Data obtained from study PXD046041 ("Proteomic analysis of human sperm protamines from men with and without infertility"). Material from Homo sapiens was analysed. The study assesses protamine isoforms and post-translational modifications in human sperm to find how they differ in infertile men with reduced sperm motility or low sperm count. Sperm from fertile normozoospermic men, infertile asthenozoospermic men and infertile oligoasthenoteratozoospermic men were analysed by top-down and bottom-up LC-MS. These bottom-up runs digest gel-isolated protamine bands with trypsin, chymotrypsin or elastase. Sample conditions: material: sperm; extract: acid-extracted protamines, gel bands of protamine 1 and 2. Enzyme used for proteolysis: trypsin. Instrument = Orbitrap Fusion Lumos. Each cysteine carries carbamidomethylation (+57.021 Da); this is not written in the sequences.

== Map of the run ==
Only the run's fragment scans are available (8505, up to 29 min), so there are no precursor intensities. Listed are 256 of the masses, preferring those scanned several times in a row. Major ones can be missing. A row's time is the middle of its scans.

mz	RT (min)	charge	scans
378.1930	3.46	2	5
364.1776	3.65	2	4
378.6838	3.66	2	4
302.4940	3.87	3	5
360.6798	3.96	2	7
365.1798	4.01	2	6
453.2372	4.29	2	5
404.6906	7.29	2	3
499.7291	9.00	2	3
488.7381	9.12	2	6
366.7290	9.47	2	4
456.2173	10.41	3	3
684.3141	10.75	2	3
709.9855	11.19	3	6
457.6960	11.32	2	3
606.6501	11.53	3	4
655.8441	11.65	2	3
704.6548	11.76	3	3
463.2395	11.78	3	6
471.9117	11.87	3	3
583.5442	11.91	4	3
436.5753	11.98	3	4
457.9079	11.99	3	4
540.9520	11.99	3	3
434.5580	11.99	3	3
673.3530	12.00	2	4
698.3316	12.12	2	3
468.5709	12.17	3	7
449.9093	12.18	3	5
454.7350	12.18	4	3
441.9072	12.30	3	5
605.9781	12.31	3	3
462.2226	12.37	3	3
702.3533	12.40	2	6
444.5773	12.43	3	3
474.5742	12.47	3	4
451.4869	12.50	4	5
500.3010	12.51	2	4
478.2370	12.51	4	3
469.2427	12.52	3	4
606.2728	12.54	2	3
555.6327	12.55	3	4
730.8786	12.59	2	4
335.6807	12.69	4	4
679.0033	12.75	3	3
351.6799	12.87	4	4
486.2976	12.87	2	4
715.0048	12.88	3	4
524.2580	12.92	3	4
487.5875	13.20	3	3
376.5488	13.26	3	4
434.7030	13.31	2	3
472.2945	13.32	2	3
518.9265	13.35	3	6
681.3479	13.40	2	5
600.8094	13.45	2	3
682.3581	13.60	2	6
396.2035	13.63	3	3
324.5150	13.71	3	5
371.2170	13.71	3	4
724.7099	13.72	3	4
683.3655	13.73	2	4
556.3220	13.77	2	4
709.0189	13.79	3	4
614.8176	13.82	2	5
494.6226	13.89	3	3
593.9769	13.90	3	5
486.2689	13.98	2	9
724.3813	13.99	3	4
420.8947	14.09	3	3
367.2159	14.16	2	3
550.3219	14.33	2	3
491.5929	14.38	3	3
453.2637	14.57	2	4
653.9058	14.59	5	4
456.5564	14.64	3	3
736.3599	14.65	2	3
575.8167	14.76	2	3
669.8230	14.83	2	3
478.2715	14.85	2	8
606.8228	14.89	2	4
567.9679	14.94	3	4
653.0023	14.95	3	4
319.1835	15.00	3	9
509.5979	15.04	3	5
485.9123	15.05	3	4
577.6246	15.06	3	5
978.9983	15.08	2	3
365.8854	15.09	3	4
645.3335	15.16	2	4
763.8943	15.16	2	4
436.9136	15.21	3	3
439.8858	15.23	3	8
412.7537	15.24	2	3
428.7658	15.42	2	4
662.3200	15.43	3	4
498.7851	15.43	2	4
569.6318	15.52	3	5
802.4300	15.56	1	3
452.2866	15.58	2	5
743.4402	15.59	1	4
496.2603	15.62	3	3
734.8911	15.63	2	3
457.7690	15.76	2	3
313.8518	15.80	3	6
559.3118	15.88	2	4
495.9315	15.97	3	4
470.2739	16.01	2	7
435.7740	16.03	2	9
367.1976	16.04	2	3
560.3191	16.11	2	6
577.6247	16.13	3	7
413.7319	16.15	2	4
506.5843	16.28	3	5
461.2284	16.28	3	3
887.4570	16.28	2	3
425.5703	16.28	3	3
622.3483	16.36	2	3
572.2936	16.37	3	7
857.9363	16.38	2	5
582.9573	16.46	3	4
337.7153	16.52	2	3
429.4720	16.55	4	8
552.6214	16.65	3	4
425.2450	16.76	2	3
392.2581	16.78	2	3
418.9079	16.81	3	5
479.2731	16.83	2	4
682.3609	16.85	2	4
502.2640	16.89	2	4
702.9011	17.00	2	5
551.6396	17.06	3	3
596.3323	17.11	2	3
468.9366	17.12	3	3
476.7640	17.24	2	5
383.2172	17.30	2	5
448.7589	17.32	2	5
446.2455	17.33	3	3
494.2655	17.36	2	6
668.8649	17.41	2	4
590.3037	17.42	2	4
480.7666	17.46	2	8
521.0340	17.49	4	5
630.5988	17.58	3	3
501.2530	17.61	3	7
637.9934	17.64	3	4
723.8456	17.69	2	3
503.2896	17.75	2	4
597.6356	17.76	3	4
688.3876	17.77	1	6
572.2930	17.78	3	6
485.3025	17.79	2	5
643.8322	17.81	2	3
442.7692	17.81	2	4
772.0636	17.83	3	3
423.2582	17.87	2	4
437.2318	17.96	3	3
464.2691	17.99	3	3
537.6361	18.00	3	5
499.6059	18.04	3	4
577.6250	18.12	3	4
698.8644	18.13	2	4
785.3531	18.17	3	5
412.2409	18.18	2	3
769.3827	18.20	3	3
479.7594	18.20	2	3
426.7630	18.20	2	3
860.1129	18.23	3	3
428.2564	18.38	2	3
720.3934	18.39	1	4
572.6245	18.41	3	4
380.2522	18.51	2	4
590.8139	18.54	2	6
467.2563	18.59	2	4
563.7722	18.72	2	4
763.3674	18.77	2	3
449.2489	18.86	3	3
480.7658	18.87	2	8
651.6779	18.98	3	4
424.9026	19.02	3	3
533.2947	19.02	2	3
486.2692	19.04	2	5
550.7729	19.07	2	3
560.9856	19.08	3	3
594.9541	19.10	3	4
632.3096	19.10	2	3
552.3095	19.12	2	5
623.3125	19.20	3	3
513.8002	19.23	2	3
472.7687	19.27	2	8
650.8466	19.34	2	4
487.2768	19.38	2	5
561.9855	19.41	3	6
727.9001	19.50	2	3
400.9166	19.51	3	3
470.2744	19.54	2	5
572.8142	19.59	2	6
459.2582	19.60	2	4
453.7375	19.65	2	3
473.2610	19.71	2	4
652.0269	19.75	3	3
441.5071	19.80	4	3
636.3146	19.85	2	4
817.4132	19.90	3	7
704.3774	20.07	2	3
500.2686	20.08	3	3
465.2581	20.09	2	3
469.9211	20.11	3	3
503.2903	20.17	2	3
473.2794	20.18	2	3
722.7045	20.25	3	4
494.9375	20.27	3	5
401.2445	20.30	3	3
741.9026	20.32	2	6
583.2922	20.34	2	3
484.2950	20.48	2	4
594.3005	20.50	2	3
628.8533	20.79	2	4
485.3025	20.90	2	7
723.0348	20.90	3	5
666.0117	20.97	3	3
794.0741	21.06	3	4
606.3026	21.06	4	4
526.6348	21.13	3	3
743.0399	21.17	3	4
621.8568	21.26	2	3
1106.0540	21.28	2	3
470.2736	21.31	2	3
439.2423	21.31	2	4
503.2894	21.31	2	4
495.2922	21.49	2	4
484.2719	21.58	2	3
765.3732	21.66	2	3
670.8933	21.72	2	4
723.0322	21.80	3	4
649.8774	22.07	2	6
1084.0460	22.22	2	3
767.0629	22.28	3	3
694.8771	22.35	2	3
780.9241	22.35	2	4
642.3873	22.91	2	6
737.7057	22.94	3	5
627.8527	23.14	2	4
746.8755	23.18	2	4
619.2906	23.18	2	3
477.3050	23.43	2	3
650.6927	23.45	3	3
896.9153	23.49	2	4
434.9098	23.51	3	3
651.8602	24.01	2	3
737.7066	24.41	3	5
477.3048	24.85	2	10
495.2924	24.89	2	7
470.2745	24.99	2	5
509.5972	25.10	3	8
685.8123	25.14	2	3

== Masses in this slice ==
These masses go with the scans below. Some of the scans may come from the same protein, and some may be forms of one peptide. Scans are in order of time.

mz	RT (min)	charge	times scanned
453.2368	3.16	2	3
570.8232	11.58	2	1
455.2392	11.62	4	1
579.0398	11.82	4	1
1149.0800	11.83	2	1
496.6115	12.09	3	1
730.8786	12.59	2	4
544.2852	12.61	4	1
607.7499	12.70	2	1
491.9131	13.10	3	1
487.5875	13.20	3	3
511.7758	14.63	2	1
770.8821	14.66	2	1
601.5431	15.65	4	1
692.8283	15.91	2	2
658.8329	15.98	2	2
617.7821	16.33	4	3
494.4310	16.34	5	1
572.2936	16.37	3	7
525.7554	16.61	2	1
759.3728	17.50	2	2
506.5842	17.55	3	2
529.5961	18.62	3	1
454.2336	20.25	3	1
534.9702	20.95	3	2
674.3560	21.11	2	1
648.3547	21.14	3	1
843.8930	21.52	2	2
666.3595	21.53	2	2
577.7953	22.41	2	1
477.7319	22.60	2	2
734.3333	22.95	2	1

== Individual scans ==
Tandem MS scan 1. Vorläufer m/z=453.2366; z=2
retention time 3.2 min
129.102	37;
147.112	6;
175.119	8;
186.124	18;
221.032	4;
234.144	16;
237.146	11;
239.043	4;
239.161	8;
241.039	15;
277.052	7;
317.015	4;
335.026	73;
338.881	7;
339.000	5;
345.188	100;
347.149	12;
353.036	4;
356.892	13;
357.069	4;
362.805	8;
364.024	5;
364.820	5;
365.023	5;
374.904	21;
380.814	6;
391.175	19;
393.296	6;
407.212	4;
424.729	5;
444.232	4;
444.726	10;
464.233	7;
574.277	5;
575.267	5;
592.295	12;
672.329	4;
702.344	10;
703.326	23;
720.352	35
Interpreted peaks: 147.112 is y1 +K, 234.144 is y2 +S, 464.233 is y4 +TE, 592.295 is y5 +Q, 720.352 is y6 +Q, 424.729 is y7(2+) +K, 186.124 is b2 +GK, 672.329 is b6, 129.102 is y1-H2O, 574.277 is y5-H2O, 575.267 is y5-NH3, 702.344 is y6-H2O, 703.326 is y6-NH3, 444.232 is parent-H2O(2+), 444.726 is parent-NH3(2+)
Likeliest peptide: GKQQTESK
Confidence in the match: confident
Not ruled out: none found
From: Semenogelin-1 (SEMG1, P04279)

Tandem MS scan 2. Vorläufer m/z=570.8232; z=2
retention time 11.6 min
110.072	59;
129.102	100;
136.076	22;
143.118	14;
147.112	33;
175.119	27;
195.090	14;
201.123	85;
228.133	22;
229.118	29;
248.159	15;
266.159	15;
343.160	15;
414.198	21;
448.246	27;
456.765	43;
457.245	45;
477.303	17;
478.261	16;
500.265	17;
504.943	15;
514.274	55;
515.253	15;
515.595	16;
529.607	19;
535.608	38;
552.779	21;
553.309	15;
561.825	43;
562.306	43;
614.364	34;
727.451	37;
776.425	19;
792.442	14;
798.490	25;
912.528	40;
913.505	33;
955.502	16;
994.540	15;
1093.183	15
Interpreted peaks: 147.112 is y1 +K, 248.159 is y2 +T, 477.303 is y4 +KT, 614.364 is y5 +H, 727.451 is y6 +L, 798.490 is y7 +A, 912.528 is y8 +N, 456.765 is y8(2+), 229.118 is b2 +DL, 343.160 is b3 +N, 414.198 is b4 +A, 792.442 is b7 +LHK, 994.540 is b9 +TT, 129.102 is y1-H2O, 448.246 is y8-NH3(2+), 201.123 is a2, 561.825 is parent-H2O(2+), 562.306 is parent-NH3(2+), 228.133 is int. LN, 266.159 is int. HK, 110.072 is immonium H
Likeliest peptide: DLNALHKTTK
Confidence in the match: confident
Not ruled out: none found
From: Semenogelin-1 (SEMG1, P04279)

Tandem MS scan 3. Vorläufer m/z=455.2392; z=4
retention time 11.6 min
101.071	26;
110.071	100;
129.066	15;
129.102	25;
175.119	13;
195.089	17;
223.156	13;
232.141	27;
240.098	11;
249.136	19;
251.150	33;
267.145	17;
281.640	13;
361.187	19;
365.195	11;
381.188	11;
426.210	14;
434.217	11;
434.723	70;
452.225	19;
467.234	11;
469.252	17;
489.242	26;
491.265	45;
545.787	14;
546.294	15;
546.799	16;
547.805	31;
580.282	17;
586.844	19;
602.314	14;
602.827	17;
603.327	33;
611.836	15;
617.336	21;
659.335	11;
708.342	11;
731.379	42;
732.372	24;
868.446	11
Interpreted peaks: nothing assigned
Likeliest peptide: no confident match

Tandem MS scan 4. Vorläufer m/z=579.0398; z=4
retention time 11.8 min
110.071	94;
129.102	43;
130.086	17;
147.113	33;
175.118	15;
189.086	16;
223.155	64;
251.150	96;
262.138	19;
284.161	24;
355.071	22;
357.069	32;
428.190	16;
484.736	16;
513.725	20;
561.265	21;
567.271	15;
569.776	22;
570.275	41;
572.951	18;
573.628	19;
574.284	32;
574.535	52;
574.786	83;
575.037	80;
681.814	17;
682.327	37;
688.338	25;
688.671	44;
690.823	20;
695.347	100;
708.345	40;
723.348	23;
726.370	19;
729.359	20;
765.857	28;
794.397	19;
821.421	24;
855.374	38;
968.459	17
Interpreted peaks: 147.113 is y1 +K, 262.138 is y2 +D, 688.338 is y18(3+), 251.150 is b2 +HL, 708.345 is b7, 821.421 is b8 +L, 129.102 is y1-H2O, 130.086 is y1-NH3, 681.814 is y11-NH3(2+), 794.397 is y13-H2O(2+), 223.155 is a2, 574.535 is parent-H2O(4+), 574.786 is parent-NH3(4+), 110.071 is immonium H, 575.037 is parent-NH3(4+)+i, 688.671 is y18(3+)+i
Likeliest peptide: HLGGSQQLLH(ox)NKQEGRDHDK
Confidence in the match: doubtful
Not ruled out: HLGGSQQLLHNKQEGRDH(ox)DK - doubtful
The site of the modification is ambiguous.
From: Semenogelin-1 (SEMG1, P04279), if the peptide is right

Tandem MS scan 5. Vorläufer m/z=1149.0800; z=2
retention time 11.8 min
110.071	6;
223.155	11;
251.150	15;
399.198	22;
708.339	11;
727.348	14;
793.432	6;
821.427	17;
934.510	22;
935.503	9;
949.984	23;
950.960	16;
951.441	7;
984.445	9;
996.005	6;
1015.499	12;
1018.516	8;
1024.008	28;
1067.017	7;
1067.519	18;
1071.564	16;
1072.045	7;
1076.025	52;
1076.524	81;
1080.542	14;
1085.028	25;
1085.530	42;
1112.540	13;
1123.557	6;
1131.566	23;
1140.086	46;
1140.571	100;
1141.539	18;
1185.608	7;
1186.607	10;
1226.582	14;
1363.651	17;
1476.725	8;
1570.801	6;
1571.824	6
Interpreted peaks: 399.198 is y3 +HDK, 727.348 is y6 +GRD, 984.445 is y8 +QE, 1112.540 is y9 +K, 1226.582 is y10 +N, 1363.651 is y11 +H, 1476.725 is y12 +L, 1024.008 is y18(2+), 1080.542 is y19(2+) +L, 251.150 is b2 +HL, 708.339 is b7, 821.427 is b8 +L, 934.510 is b9 +L, 1071.564 is b10 +H, 1185.608 is b11 +N, 1570.801 is b14 +KQE, 949.984 is b17(2+) +GRD, 1018.516 is b18(2+) +H, 1076.025 is b19(2+) +D, 1571.824 is y13-H2O, 1015.499 is y18-NH3(2+), 1072.045 is y19-NH3(2+), 1067.017 is b19-H2O(2+), 1067.519 is b19-NH3(2+), 223.155 is a2, 793.432 is a8, 1140.086 is parent-H2O(2+), 1140.571 is parent-NH3(2+), 110.071 is immonium H, 1076.524 is b19(2+)+i
Likeliest peptide: HLGGSQQLLHNKQEGRDHDK
Confidence in the match: confident
Not ruled out: none found
From: Semenogelin-1 (SEMG1, P04279)

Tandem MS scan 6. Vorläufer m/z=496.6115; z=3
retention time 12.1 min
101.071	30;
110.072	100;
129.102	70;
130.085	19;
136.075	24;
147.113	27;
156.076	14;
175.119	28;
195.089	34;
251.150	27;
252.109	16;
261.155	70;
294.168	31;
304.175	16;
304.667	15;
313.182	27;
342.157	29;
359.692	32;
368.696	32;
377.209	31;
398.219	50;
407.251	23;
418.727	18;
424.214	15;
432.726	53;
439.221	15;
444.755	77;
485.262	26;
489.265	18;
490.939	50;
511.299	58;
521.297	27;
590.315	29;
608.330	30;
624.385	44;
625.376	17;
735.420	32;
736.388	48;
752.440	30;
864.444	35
Interpreted peaks: 147.113 is y1 +K, 261.155 is y2 +N, 398.219 is y3 +H, 511.299 is y4 +L, 624.385 is y5 +L, 752.440 is y6 +Q, 294.168 is b2 +RH, 407.251 is b3 +L, 521.297 is b5 +GG, 608.330 is b6 +S, 304.667 is b6(2+), 736.388 is b7 +Q, 368.696 is b7(2+), 864.444 is b8 +Q, 432.726 is b8(2+), 489.265 is b9(2+) +L, 129.102 is y1-H2O, 130.085 is y1-NH3, 735.420 is y6-NH3, 590.315 is b6-H2O, 359.692 is b7-H2O(2+), 424.214 is b8-NH3(2+), 490.939 is parent-NH3(3+), 251.150 is int. HL, 252.109 is int. HN, 101.071 is immonium Q, 110.072 is immonium H
Likeliest peptide: RHLGGSQQLLHNK
Confidence in the match: confident
Not ruled out: none found
From: Semenogelin-1 (SEMG1, P04279)

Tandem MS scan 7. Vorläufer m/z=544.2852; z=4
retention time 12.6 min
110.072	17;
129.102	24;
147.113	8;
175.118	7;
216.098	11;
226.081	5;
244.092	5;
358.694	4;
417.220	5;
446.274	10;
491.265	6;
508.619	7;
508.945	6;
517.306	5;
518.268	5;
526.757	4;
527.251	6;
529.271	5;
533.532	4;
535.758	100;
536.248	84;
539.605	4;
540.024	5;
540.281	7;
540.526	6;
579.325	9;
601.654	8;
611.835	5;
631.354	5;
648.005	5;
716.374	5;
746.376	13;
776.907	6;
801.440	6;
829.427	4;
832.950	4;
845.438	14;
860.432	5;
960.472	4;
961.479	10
Interpreted peaks: 175.118 is y1 +R, 491.265 is y8(2+), 611.835 is y10(2+) +QL, 776.907 is y14(2+), 518.268 is y14(3+), 601.654 is y16(3+) +HL, 216.098 is b2 +SQ, 540.024 is parent-NH3(4+), 110.072 is immonium H
Likeliest peptide: SQRHLGGSQ(deam)QLLHNKQEGR
Confidence in the match: doubtful
Not ruled out: SQ(deam)RHLGGSQQLLHNKQEGR - doubtful
From: Semenogelin-1 (SEMG1, P04279), if the peptide is right

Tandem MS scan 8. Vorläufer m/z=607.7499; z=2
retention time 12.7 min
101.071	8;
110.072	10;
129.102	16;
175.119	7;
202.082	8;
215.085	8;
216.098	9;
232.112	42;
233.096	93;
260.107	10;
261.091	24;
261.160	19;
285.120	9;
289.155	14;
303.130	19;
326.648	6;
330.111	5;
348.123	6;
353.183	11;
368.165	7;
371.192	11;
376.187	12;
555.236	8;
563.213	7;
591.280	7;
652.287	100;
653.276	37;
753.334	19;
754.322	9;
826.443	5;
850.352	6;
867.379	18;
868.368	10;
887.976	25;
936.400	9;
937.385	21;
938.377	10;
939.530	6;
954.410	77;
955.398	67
Interpreted peaks: nothing assigned
Likeliest peptide: no reliable match

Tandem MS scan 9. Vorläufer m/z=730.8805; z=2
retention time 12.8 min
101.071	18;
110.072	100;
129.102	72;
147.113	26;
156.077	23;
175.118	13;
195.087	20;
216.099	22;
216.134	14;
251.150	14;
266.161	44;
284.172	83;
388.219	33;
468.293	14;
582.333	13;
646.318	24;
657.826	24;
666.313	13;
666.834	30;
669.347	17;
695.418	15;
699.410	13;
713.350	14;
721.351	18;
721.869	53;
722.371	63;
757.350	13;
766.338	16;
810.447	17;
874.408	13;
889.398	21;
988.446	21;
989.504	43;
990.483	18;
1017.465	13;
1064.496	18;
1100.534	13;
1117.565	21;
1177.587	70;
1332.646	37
Interpreted peaks: nothing assigned
Likeliest peptide: no confident match

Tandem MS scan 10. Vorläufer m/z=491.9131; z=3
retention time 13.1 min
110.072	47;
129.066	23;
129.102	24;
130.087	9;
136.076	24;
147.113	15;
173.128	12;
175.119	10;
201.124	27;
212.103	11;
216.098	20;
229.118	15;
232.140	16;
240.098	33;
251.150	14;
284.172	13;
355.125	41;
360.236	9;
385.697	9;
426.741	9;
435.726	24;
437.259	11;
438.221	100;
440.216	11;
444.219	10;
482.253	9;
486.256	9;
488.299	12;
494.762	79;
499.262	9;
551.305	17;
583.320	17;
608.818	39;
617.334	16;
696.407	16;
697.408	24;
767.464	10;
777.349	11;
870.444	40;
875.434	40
Interpreted peaks: nothing assigned
Likeliest peptide: none found

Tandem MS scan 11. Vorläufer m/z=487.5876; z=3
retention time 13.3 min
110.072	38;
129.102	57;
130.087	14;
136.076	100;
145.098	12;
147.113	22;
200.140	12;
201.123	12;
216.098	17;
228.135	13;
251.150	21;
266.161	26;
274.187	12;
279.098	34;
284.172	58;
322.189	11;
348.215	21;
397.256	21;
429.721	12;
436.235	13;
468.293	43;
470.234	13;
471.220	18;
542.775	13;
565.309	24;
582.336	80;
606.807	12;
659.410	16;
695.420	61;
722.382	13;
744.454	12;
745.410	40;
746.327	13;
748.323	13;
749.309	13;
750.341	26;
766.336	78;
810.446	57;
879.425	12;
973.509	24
Interpreted peaks: nothing assigned
Likeliest peptide: none found

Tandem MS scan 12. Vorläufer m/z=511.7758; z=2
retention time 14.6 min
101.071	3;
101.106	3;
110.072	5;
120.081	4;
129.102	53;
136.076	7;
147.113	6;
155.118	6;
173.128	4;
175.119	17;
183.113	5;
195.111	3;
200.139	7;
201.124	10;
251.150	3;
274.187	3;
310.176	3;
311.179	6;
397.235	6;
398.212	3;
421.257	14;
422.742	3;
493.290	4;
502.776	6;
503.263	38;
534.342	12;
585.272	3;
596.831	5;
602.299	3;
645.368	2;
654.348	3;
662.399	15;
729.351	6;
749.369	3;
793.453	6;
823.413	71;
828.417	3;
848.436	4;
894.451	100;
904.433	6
Interpreted peaks: 175.119 is y1 +R, 274.187 is y2 +V, 421.257 is y3 +F, 534.342 is y4 +I, 823.413 is y6 +CQ(deam), 894.451 is y7 +A, 200.139 is b2 +KA, 602.299 is b5 +CQ(deam)I, 749.369 is b6 +F, 848.436 is b7 +V, 183.113 is b2-NH3, 585.272 is b5-NH3, 101.106 is a1, 502.776 is parent-H2O(2+), 503.263 is parent-NH3(2+), 120.081 is immonium F
Likeliest peptide: KACQ(deam)IFVR
Confidence in the match: confident
Not ruled out: none found
From: Heterogeneous nuclear ribonucleoprotein M (HNRNPM, P52272)

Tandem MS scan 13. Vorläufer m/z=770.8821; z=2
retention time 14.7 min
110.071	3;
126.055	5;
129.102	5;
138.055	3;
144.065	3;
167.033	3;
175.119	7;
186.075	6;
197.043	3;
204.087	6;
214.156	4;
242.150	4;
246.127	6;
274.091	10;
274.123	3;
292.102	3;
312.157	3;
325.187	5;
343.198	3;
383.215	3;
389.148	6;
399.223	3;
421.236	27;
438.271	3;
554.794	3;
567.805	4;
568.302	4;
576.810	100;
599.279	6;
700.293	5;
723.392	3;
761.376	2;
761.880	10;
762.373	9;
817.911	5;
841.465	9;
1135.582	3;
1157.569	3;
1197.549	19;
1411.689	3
Interpreted peaks: 175.119 is y1 +R, 841.465 is y7, 421.236 is y7(2+), 576.810 is y10(2+) +PVD, 274.123 is b2 +CL, 389.148 is b3 +D, 700.293 is b6 +PVD, 723.392 is y6-NH3, 1135.582 is y10-NH3, 567.805 is y10-H2O(2+), 568.302 is y10-NH3(2+), 246.127 is a2, 761.880 is parent-H2O(2+), 762.373 is parent-NH3(2+), 312.157 is int. DPV
Likeliest peptide: CLDPVDTPNPTRR
Confidence in the match: fairly confident
Not ruled out: none found
From: Antileukoproteinase (SLPI, P03973)

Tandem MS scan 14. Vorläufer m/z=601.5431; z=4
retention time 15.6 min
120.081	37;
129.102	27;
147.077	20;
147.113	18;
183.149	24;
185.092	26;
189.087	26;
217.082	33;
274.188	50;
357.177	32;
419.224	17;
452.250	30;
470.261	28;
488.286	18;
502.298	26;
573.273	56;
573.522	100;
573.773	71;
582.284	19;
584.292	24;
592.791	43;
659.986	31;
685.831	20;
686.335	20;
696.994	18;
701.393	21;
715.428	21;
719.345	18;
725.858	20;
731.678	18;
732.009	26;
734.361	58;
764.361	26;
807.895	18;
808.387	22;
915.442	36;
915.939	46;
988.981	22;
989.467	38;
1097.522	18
Interpreted peaks: 147.113 is y1 +K, 419.224 is y4 +SGQ, 582.284 is y5 +Y, 719.345 is y6 +H, 685.831 is y12(2+), 734.361 is y13(2+) +P, 807.895 is y14(2+) +F, 915.442 is y16(2+) +SQ, 988.981 is y17(2+) +F, 731.678 is y19(3+) +SE, 573.273 is y20(4+) +P, 129.102 is y1-H2O, 725.858 is y13-NH3(2+), 183.149 is a2, 120.081 is immonium F, 573.522 is y20(4+)+i, 573.773 is y20(4+)+2i, 686.335 is y12(2+)+i, 732.009 is y19(3+)+i, 915.939 is y16(2+)+i
Likeliest peptide: LPSEFSQFPH(ox)GQKGQHYSGQK
Confidence in the match: doubtful
Not ruled out: none found
From: Semenogelin-1 (SEMG1, P04279), if the peptide is right

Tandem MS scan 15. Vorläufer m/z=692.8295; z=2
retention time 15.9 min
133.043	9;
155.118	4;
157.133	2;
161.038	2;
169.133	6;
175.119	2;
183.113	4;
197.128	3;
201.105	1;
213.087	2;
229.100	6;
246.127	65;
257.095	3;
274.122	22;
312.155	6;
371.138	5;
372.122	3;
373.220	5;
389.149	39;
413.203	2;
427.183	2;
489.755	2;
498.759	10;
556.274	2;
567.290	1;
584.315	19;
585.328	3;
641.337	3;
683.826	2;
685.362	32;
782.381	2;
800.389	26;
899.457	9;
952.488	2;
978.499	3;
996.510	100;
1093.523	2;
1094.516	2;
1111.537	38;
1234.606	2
Against scan 13, the neutral mass is about 156.11 Da lighter. The peaks in common include that scan's b2, b3 and y1. Moved by the same mass, divided by the ion's charge: that scan's y7 to 685.362 (y6 here), y10(2+) to 498.759 (y9(2+) here).
Interpreted peaks: 175.119 is y1 +R, 373.220 is y3 +PT, 584.315 is y5 +PN, 685.362 is y6 +T, 800.389 is y7 +D, 899.457 is y8 +V, 996.510 is y9 +P, 498.759 is y9(2+), 1111.537 is y10 +D, 556.274 is y10(2+), 274.122 is b2 +CL, 389.149 is b3 +D, 567.290 is y5-NH3, 782.381 is y7-H2O, 978.499 is y9-H2O, 489.755 is y9-H2O(2+), 1093.523 is y10-H2O, 1094.516 is y10-NH3, 371.138 is b3-H2O, 133.043 is a1, 246.127 is a2, 683.826 is parent-H2O(2+), 169.133 is int. PV-CO, 197.128 is int. PV, 213.087 is int. DP, 312.155 is int. DPV, 413.203 is int. PVDT, 427.183 is int. DPVD
Likeliest peptide: CLDPVDTPNPTR
Confidence in the match: confident
Not ruled out: none found
From: Antileukoproteinase (SLPI, P03973)

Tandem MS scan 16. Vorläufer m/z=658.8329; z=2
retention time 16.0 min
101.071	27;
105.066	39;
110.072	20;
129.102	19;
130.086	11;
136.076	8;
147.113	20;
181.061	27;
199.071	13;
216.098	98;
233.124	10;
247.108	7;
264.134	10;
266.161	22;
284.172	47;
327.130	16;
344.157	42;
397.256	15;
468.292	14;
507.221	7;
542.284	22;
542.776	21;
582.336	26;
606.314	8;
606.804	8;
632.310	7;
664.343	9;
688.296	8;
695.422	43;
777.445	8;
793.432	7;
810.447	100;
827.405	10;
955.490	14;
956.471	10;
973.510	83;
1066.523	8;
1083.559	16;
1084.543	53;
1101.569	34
Interpreted peaks: 147.113 is y1 +K, 284.172 is y2 +H, 397.256 is y3 +L, 468.292 is y4 +A, 582.336 is y5 +N, 695.422 is y6 +L, 810.447 is y7 +D, 973.510 is y8 +Y, 1101.569 is y9 +Q, 216.098 is b2 +SQ, 344.157 is b3 +Q, 507.221 is b4 +Y, 129.102 is y1-H2O, 130.086 is y1-NH3, 266.161 is y2-H2O, 1083.559 is y9-H2O, 1084.543 is y9-NH3, 542.284 is y9-H2O(2+), 542.776 is y9-NH3(2+), 606.314 is y10-H2O(2+), 606.804 is y10-NH3(2+), 199.071 is b2-NH3, 327.130 is b3-NH3, 101.071 is immonium Q, 110.072 is immonium H, 136.076 is immonium Y
Likeliest peptide: SQQYDLNALHK
Confidence in the match: confident
Not ruled out: none found
From: Semenogelin-1 (SEMG1, P04279) (or a close relative)

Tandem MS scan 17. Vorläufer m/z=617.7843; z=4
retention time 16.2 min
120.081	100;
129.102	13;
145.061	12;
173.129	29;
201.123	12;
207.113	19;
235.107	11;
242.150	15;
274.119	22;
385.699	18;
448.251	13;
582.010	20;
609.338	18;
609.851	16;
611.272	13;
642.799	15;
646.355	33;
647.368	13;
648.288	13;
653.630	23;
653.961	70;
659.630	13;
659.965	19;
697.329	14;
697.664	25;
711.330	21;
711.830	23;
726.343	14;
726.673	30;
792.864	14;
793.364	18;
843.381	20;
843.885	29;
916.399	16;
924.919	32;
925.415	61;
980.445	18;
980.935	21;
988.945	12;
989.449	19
Interpreted peaks: 385.699 is y6(2+), 642.799 is y11(2+), 711.330 is y12(2+) +H, 792.864 is y13(2+) +Y, 843.381 is y14(2+) +T, 924.919 is y15(2+) +Y, 988.945 is y16(2+) +Q, 659.630 is y16(3+), 697.329 is y17(3+) +I, 726.343 is y18(3+) +S, 145.061 is b2 +GS, 129.102 is y1-H2O, 916.399 is y15-NH3(2+), 980.445 is y16-NH3(2+), 274.119 is b3-H2O, 120.081 is immonium F, 659.965 is y16(3+)+i, 697.664 is y17(3+)+i, 711.830 is y12(2+)+i, 726.673 is y18(3+)+i, 793.364 is y13(2+)+i, 843.885 is y14(2+)+i, 925.415 is y15(2+)+i, 989.449 is y16(2+)+i
Likeliest peptide: GSFSIQYTYHVDANDHDQSRK
Confidence in the match: confident
Not ruled out: none found
From: Semenogelin-1 (SEMG1, P04279)

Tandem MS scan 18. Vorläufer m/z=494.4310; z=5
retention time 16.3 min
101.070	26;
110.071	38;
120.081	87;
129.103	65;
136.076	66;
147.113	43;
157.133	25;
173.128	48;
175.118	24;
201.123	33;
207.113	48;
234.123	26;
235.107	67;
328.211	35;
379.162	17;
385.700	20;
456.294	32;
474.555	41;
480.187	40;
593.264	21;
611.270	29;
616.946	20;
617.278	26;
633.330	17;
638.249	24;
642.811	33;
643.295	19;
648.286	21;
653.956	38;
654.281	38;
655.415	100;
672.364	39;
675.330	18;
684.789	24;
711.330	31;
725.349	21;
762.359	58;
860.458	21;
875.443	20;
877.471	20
Same neutral mass as scan 17, at another charge and at about the same time. Shared peaks include scan 17's y6(2+), y11(2+) and y12(2+).
Interpreted peaks: 147.113 is y1 +K, 633.330 is y5, 385.700 is y6(2+) +H, 593.264 is y10(2+), 642.811 is y11(2+) +V, 711.330 is y12(2+) +H, 474.555 is y12(3+), 616.946 is y15(3+) +YTY, 379.162 is b4, 129.103 is y1-H2O, 101.070 is immonium Q, 110.071 is immonium H, 120.081 is immonium F, 136.076 is immonium Y, 617.278 is y15(3+)+i
Likeliest peptide: GSFSIQYTYHVDANDHDQSRK
Confidence in the match: fairly confident
Not ruled out: none found
From: Semenogelin-1 (SEMG1, P04279)

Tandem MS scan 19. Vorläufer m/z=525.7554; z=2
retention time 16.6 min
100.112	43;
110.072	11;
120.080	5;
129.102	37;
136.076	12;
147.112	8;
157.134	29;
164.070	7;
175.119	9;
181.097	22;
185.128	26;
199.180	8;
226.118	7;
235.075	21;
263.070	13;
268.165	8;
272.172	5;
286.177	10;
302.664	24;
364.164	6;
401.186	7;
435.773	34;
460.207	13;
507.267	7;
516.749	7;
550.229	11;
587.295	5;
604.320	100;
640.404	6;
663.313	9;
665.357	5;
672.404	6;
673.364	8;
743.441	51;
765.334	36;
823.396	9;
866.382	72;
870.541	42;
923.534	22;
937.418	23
Interpreted peaks: 175.119 is y1 +R, 765.334 is y6, 866.382 is y7 +T, 937.418 is y8 +A, 185.128 is b2 +LA, 286.177 is b3 +T, 460.207 is y8-H2O(2+), 268.165 is b3-H2O, 157.134 is a2, 516.749 is parent-H2O(2+), 120.080 is immonium F
Likeliest peptide: LATCPFN(deam)AR
Confidence in the match: doubtful
Not ruled out: none found
From: Gametocyte-specific factor 1 (GTSF1, Q8WW33), if the peptide is right

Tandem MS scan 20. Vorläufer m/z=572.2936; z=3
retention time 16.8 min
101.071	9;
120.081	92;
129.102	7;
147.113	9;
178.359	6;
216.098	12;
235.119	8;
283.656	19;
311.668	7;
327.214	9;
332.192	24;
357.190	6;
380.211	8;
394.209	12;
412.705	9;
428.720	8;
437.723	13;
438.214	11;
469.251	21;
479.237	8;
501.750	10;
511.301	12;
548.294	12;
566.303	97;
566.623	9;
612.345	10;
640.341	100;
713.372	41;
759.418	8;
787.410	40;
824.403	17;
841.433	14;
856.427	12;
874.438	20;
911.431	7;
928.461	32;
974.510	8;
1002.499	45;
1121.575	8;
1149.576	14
Interpreted peaks: 147.113 is y1 +K, 332.192 is y3 +GQ, 469.251 is y4 +H, 566.303 is y5 +P, 283.656 is y5(2+), 713.372 is y6 +F, 357.190 is y6(2+), 841.433 is y7 +Q, 928.461 is y8 +S, 327.214 is b3 +GRL, 511.301 is b5 +PS, 640.341 is b6 +E, 787.410 is b7 +F, 394.209 is b7(2+), 874.438 is b8 +S, 437.723 is b8(2+), 1002.499 is b9 +Q, 501.750 is b9(2+), 1149.576 is b10 +F, 129.102 is y1-H2O, 824.403 is y7-NH3, 412.705 is y7-NH3(2+), 911.431 is y8-NH3, 311.668 is b6-H2O(2+), 856.427 is b8-H2O, 428.720 is b8-H2O(2+), 612.345 is a6, 759.418 is a7, 974.510 is a9, 1121.575 is a10, 566.623 is parent-NH3(3+), 216.098 is int. SQ, 235.119 is int. PH, 101.071 is immonium Q, 120.081 is immonium F
Likeliest peptide: GRLPSEFSQFPHGQK
Confidence in the match: confident
Not ruled out: none found
From: Semenogelin-1 (SEMG1, P04279)

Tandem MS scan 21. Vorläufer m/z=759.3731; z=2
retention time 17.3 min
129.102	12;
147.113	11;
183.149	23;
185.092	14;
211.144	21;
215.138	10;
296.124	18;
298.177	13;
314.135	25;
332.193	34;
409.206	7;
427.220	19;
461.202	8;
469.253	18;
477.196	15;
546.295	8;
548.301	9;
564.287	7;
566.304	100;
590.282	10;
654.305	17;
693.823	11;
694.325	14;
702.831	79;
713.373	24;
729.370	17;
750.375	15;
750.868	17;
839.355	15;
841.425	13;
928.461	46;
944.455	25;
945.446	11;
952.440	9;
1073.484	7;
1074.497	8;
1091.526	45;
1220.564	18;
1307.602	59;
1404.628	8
Interpreted peaks: nothing assigned
Likeliest peptide: not identified

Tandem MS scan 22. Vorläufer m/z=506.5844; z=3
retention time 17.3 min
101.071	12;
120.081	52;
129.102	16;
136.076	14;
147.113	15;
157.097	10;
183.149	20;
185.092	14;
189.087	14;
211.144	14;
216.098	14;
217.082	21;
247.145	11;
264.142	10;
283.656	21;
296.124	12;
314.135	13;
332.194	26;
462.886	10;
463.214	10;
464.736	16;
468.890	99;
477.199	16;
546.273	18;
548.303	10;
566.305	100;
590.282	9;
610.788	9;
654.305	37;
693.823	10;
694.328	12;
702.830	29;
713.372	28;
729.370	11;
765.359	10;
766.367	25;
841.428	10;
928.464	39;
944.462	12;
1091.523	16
Interpreted peaks: nothing assigned
Likeliest peptide: none found

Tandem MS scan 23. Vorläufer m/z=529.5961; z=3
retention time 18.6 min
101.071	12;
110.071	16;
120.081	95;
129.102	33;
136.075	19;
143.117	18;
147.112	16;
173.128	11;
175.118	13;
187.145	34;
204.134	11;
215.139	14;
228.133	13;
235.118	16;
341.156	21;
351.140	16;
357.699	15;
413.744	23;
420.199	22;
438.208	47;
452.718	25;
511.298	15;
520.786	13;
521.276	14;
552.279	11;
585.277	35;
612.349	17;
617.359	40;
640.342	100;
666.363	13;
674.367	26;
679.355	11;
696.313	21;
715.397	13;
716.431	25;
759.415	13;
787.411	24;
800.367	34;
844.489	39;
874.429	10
Relative to scan 20, this peptide measures about 128.09 Da lighter. Recurring here: scan 20's b5, b6 and b7. Shifted by that mass: that scan's y4 to 341.156 (y3 here), y5 to 438.208 (y4 here), y6 to 585.277 (y5 here), y8 to 800.367 (y7 here).
Interpreted peaks: 341.156 is y3 +HGQ, 438.208 is y4 +P, 585.277 is y5 +F, 800.367 is y7 +SQ, 511.298 is b5, 640.342 is b6 +E, 787.411 is b7 +F, 420.199 is y4-H2O, 696.313 is y6-NH3, 612.349 is a6, 759.415 is a7, 235.118 is int. PH, 101.071 is immonium Q, 110.071 is immonium H, 120.081 is immonium F
Likeliest peptide: GRLPSEFSQFPHGQ
Confidence in the match: confident
Not ruled out: none found
From: Semenogelin-1 (SEMG1, P04279)

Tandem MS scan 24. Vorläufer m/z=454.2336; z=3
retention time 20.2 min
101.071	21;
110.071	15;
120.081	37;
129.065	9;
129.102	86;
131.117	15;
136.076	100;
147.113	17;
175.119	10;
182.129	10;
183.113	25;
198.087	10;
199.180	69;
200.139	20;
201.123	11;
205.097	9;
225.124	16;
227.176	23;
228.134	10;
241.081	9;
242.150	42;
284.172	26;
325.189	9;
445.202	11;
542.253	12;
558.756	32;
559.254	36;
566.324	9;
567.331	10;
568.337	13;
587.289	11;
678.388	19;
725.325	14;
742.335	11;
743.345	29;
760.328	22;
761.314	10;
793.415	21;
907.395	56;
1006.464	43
Interpreted peaks: 147.113 is y1 +K, 284.172 is y2 +H, 542.253 is y4 +EE, 760.328 is y5 +W(diox), 907.395 is y6 +F, 1006.464 is y7 +V, 227.176 is b2 +IL, 129.102 is y1-H2O, 558.756 is y8-H2O(2+), 559.254 is y8-NH3(2+), 199.180 is a2, 200.139 is int. QV-CO, 228.134 is int. QV, 242.150 is int. LQ, 101.071 is immonium Q, 110.071 is immonium H, 120.081 is immonium F
Likeliest peptide: ILQVFW(diox)EEHK
Confidence in the match: fairly confident
Not ruled out: none found
From: Protein chibby homolog 2 (CBY2, Q8NA61)

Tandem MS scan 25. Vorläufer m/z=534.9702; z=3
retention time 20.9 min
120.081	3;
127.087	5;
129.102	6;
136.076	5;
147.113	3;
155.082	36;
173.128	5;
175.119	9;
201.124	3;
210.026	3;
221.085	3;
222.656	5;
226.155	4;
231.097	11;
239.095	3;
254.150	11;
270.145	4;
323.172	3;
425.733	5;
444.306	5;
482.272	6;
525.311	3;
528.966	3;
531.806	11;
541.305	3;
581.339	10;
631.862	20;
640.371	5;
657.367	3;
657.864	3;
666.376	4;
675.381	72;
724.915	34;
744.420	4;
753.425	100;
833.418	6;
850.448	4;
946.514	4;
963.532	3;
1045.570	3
Interpreted peaks: 175.119 is y1 +R, 444.306 is y3 +LR, 222.656 is y3(2+), 850.448 is y7, 425.733 is y7(2+), 963.532 is y8 +L, 482.272 is y8(2+), 531.806 is y9(2+) +V, 581.339 is y10(2+) +V, 631.862 is y11(2+) +T, 675.381 is y12(2+) +S, 724.915 is y13(2+) +V, 753.425 is y14(2+) +G, 155.082 is b2 +PG, 254.150 is b3 +V, 640.371 is b7, 946.514 is y8-NH3, 1045.570 is y9-NH3, 666.376 is y12-H2O(2+), 744.420 is y14-H2O(2+), 323.172 is b4-H2O, 127.087 is a2, 226.155 is a3, 528.966 is parent-H2O(3+), 173.128 is int. TV-CO, 201.124 is int. TV, 136.076 is immonium Y
Likeliest peptide: PGVSTVVLGAYDLRR
Confidence in the match: confident
Not ruled out: none found
From: Azurocidin (AZU1, P20160)

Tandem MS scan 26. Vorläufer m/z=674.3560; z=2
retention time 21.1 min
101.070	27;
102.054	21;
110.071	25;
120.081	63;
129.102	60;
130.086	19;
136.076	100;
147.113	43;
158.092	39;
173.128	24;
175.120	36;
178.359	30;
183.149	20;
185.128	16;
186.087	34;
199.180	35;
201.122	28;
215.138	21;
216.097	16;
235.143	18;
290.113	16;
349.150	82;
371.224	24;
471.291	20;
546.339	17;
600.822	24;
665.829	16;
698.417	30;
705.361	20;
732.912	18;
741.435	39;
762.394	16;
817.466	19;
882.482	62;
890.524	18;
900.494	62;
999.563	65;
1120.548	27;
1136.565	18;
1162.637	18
Interpreted peaks: 147.113 is y1 +K, 471.291 is y4 +NPL, 698.417 is y6 +VQ, 900.494 is y7 +W(ox), 999.563 is y8 +V, 1162.637 is y9 +Y, 186.087 is b2 +NA, 349.150 is b3 +Y, 129.102 is y1-H2O, 130.086 is y1-NH3, 158.092 is a2, 101.070 is immonium Q, 136.076 is immonium Y
Likeliest peptide: NAYVW(ox)VQNPLK
Confidence in the match: fairly confident
Not ruled out: none found
From: Epididymal secretory protein E3-beta (EDDM3B, P56851)

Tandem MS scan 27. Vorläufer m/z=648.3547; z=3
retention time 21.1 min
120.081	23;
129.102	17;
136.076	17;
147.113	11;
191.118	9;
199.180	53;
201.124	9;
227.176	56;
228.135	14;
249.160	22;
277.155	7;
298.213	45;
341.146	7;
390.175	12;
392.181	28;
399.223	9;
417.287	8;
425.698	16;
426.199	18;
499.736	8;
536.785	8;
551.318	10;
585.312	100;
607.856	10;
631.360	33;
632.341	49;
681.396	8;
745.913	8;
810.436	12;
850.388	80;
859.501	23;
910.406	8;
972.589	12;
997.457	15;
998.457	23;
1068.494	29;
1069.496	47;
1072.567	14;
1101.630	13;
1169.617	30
Interpreted peaks: 147.113 is y1 +K, 1072.567 is y10, 536.785 is y10(2+), 1169.617 is y11 +P, 585.312 is y11(2+), 277.155 is b2 +LY, 392.181 is b3 +D, 129.102 is y1-H2O, 249.160 is a2, 399.223 is int. DILG, 136.076 is immonium Y
Likeliest peptide: LYDILGVPPGASENELKK
Confidence in the match: fairly confident
Not ruled out: none found
From: DnaJ homolog subfamily A member 2 (DNAJA2, O60884)

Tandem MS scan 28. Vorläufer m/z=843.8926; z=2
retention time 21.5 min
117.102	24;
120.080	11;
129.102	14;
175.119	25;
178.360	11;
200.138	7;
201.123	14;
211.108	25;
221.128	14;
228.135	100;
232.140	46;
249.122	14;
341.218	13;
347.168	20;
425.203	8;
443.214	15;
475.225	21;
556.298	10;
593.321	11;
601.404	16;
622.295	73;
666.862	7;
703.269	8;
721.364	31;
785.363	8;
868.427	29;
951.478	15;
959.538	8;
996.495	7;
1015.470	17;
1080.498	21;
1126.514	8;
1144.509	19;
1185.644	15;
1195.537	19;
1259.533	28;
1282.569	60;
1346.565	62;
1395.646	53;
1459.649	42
Interpreted peaks: 175.119 is y1 +R, 232.140 is y2 +G, 347.168 is y3 +D, 475.225 is y4 +Q, 622.295 is y5 +F, 721.364 is y6 +V, 868.427 is y7 +F, 1015.470 is y8 +M(ox), 1144.509 is y9 +E, 1259.533 is y10 +D, 1346.565 is y11 +S, 1459.649 is y12 +L, 228.135 is b2 +VQ, 341.218 is b3 +L, 1282.569 is y11-CH4SO, 1395.646 is y12-CH4SO, 785.363 is y13-H2O(2+), 211.108 is b2-NH3, 1195.537 is b10-NH3, 200.138 is a2, 201.123 is int. LS, 120.080 is immonium F
Likeliest peptide: VQLSDEM(ox)FVFQDGR
Confidence in the match: confident
Not ruled out: none found
From: Protein chibby homolog 2 (CBY2, Q8NA61)

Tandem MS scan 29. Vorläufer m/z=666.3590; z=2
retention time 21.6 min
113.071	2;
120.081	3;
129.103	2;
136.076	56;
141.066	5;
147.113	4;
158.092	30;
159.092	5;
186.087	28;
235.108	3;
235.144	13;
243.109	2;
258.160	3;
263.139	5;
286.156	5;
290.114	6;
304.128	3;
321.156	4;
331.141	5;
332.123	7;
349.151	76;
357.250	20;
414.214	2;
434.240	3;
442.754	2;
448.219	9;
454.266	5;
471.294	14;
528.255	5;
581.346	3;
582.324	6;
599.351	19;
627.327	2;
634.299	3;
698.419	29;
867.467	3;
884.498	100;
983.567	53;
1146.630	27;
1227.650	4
Against scan 26, this peptide measures about 15.99 Da lighter. Recurring here: scan 26's b2, b3, y1, y4 and y6. Moved by the same mass: scan 26's y7 to 884.498, y8 to 983.567, y9 to 1146.630.
Interpreted peaks: 147.113 is y1 +K, 357.250 is y3 +PL, 471.294 is y4 +N, 599.351 is y5 +Q, 698.419 is y6 +V, 884.498 is y7 +W, 442.754 is y7(2+), 983.567 is y8 +V, 1146.630 is y9 +Y, 186.087 is b2 +NA, 349.151 is b3 +Y, 448.219 is b4 +V, 634.299 is b5 +W, 129.103 is y1-H2O, 454.266 is y4-NH3, 582.324 is y5-NH3, 867.467 is y7-NH3, 434.240 is y7-NH3(2+), 331.141 is b3-H2O, 332.123 is b3-NH3, 158.092 is a2, 321.156 is a3, 235.108 is int. AY, 235.144 is int. YV-CO, 243.109 is int. QN, 258.160 is int. VW-CO, 263.139 is int. YV, 286.156 is int. VW, 414.214 is int. WVQ, 528.255 is int. WVQN, 136.076 is immonium Y, 159.092 is immonium W
Likeliest peptide: NAYVWVQNPLK
Confidence in the match: confident
Not ruled out: none found
From: Epididymal secretory protein E3-beta (EDDM3B, P56851)

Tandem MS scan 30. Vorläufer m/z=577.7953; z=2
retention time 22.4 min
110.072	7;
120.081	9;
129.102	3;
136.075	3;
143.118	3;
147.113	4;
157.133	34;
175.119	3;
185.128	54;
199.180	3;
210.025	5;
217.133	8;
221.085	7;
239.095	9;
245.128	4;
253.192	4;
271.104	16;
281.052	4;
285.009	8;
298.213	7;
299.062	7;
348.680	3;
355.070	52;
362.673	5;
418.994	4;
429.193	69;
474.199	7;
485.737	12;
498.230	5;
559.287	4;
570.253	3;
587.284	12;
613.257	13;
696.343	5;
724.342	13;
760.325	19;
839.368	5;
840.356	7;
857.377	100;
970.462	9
Interpreted peaks: 271.104 is y2 +HD, 498.230 is y4 +NL, 613.257 is y5 +D, 760.325 is y6 +F, 857.377 is y7 +P, 429.193 is y7(2+), 970.462 is y8 +L, 485.737 is y8(2+), 185.128 is b2 +AL, 298.213 is b3 +L, 839.368 is y7-H2O, 840.356 is y7-NH3, 157.133 is a2, 217.133 is int. PF-CO, 245.128 is int. PF, 474.199 is int. PFDN, 587.284 is int. PFDNL, 724.342 is int. PFDNLH, 110.072 is immonium H, 120.081 is immonium F
Likeliest peptide: ALLPFDNLHD
Confidence in the match: confident
Not ruled out: none found
From: Myeloperoxidase (MPO, P05164) (or a close relative)

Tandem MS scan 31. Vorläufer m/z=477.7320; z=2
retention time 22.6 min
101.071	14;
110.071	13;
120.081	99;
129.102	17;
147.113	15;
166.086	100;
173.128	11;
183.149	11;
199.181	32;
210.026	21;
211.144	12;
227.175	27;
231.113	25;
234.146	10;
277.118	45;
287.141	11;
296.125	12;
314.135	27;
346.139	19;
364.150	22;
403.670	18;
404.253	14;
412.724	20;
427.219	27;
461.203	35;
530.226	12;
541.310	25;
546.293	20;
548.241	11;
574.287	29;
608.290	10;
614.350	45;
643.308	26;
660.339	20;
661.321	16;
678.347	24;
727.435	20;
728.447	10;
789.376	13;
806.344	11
Interpreted peaks: 166.086 is y1 +F, 211.144 is b2 +LP, 427.219 is b4 +SE, 574.287 is b5 +F, 661.321 is b6 +S, 789.376 is b7 +Q, 277.118 is y2-NH3, 364.150 is y3-NH3, 643.308 is b6-H2O, 183.149 is a2, 546.293 is a5, 296.125 is int. PSE-H2O, 314.135 is int. PSE, 461.203 is int. PSEF, 101.071 is immonium Q, 120.081 is immonium F
Likeliest peptide: LPSEFSQF
Confidence in the match: confident
Not ruled out: none found
From: Semenogelin-1 (SEMG1, P04279)

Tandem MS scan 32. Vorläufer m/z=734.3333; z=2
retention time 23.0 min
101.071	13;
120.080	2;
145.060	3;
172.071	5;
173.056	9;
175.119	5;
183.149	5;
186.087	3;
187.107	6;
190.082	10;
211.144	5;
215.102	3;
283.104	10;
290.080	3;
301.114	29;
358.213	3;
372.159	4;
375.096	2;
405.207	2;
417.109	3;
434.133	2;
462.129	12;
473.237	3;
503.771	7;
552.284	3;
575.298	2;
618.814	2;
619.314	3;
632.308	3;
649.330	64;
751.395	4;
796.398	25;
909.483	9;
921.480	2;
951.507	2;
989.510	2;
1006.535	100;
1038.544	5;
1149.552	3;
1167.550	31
Interpreted peaks: 175.119 is y1 +R, 405.207 is y3 +TE, 649.330 is y5 +PF, 796.398 is y6 +F, 909.483 is y7 +L, 1006.535 is y8 +P, 503.771 is y8(2+), 173.056 is b2 +DG, 462.129 is b4 +Q(deam)C, 632.308 is y5-NH3, 989.510 is y8-NH3, 145.060 is a2, 434.133 is a4, 183.149 is int. PL-CO, 211.144 is int. PL, 290.080 is int. Q(deam)C, 358.213 is int. PLF, 120.080 is immonium F
Likeliest peptide: DGQ(deam)CPLFPFTER
Confidence in the match: tentative
Not ruled out: DGQCPLFPFTER as its M+1 isotope - tentative
Either deamidation, or the instrument picked a heavier isotope.
From: WAP four-disulfide core domain protein 8 (WFDC8, Q8IUA0)

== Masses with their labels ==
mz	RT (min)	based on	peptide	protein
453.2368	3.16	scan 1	GKQQTESK	SEMG1
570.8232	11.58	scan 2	DLNALHKTTK	SEMG1
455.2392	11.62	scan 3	unknown	-
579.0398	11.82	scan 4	HLGGSQQLLH(ox)NKQEGRDHDK (only a guess)	SEMG1, if the peptide is right
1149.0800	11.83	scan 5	HLGGSQQLLHNKQEGRDHDK	SEMG1
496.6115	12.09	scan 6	RHLGGSQQLLHNK	SEMG1
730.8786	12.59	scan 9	unknown	-
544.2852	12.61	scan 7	SQRHLGGSQ(deam)QLLHNKQEGR (only a guess)	SEMG1, if the peptide is right
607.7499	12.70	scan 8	unknown	-
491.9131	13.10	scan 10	unknown	-
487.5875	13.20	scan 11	unknown	-
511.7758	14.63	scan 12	KACQ(deam)IFVR	HNRNPM
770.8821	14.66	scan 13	CLDPVDTPNPTRR	SLPI
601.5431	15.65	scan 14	LPSEFSQFPH(ox)GQKGQHYSGQK (only a guess)	SEMG1, if the peptide is right
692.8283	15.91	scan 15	CLDPVDTPNPTR	SLPI
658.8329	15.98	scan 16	SQQYDLNALHK	SEMG1 (or a close relative)
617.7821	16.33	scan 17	GSFSIQYTYHVDANDHDQSRK	SEMG1
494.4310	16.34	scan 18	GSFSIQYTYHVDANDHDQSRK	SEMG1
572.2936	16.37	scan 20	GRLPSEFSQFPHGQK	SEMG1
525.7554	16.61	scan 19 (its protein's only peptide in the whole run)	LATCPFN(deam)AR (only a guess)	GTSF1, if the peptide is right (rests on one peptide)
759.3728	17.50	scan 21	unknown	-
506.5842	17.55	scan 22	unknown	-
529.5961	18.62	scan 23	GRLPSEFSQFPHGQ	SEMG1
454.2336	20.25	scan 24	ILQVFW(diox)EEHK	CBY2
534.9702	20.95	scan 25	PGVSTVVLGAYDLRR	AZU1
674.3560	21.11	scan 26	NAYVW(ox)VQNPLK	EDDM3B
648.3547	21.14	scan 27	LYDILGVPPGASENELKK	DNAJA2
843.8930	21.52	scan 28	VQLSDEM(ox)FVFQDGR	CBY2
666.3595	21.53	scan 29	NAYVWVQNPLK	EDDM3B
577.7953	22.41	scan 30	ALLPFDNLHD	MPO (or a close relative)
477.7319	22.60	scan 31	LPSEFSQF	SEMG1
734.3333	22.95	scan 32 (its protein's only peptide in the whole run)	DGQ(deam)CPLFPFTER (uncertain)	WFDC8 (rests on one peptide)

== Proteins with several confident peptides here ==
- Scans 1, 2, 5, 6, 16, 17, 18, 20, 23 and 31: 9 peptides of Semenogelin-1 (SEMG1, P04279). These scans cover residues 30-44, 53-95 and 98-118 of its 462 residues. 1 of the peptides could also come from a close relative. Scans 4, 7 and 14 may belong here too.
- Scans 13 and 15: 2 peptides of Antileukoproteinase (SLPI, P03973). These scans cover residues 72-84 of its 132 residues.
- Scans 24 and 28: 2 peptides of Protein chibby homolog 2 (CBY2, Q8NA61). These scans cover residues 121-134 and 195-204 of its 448 residues.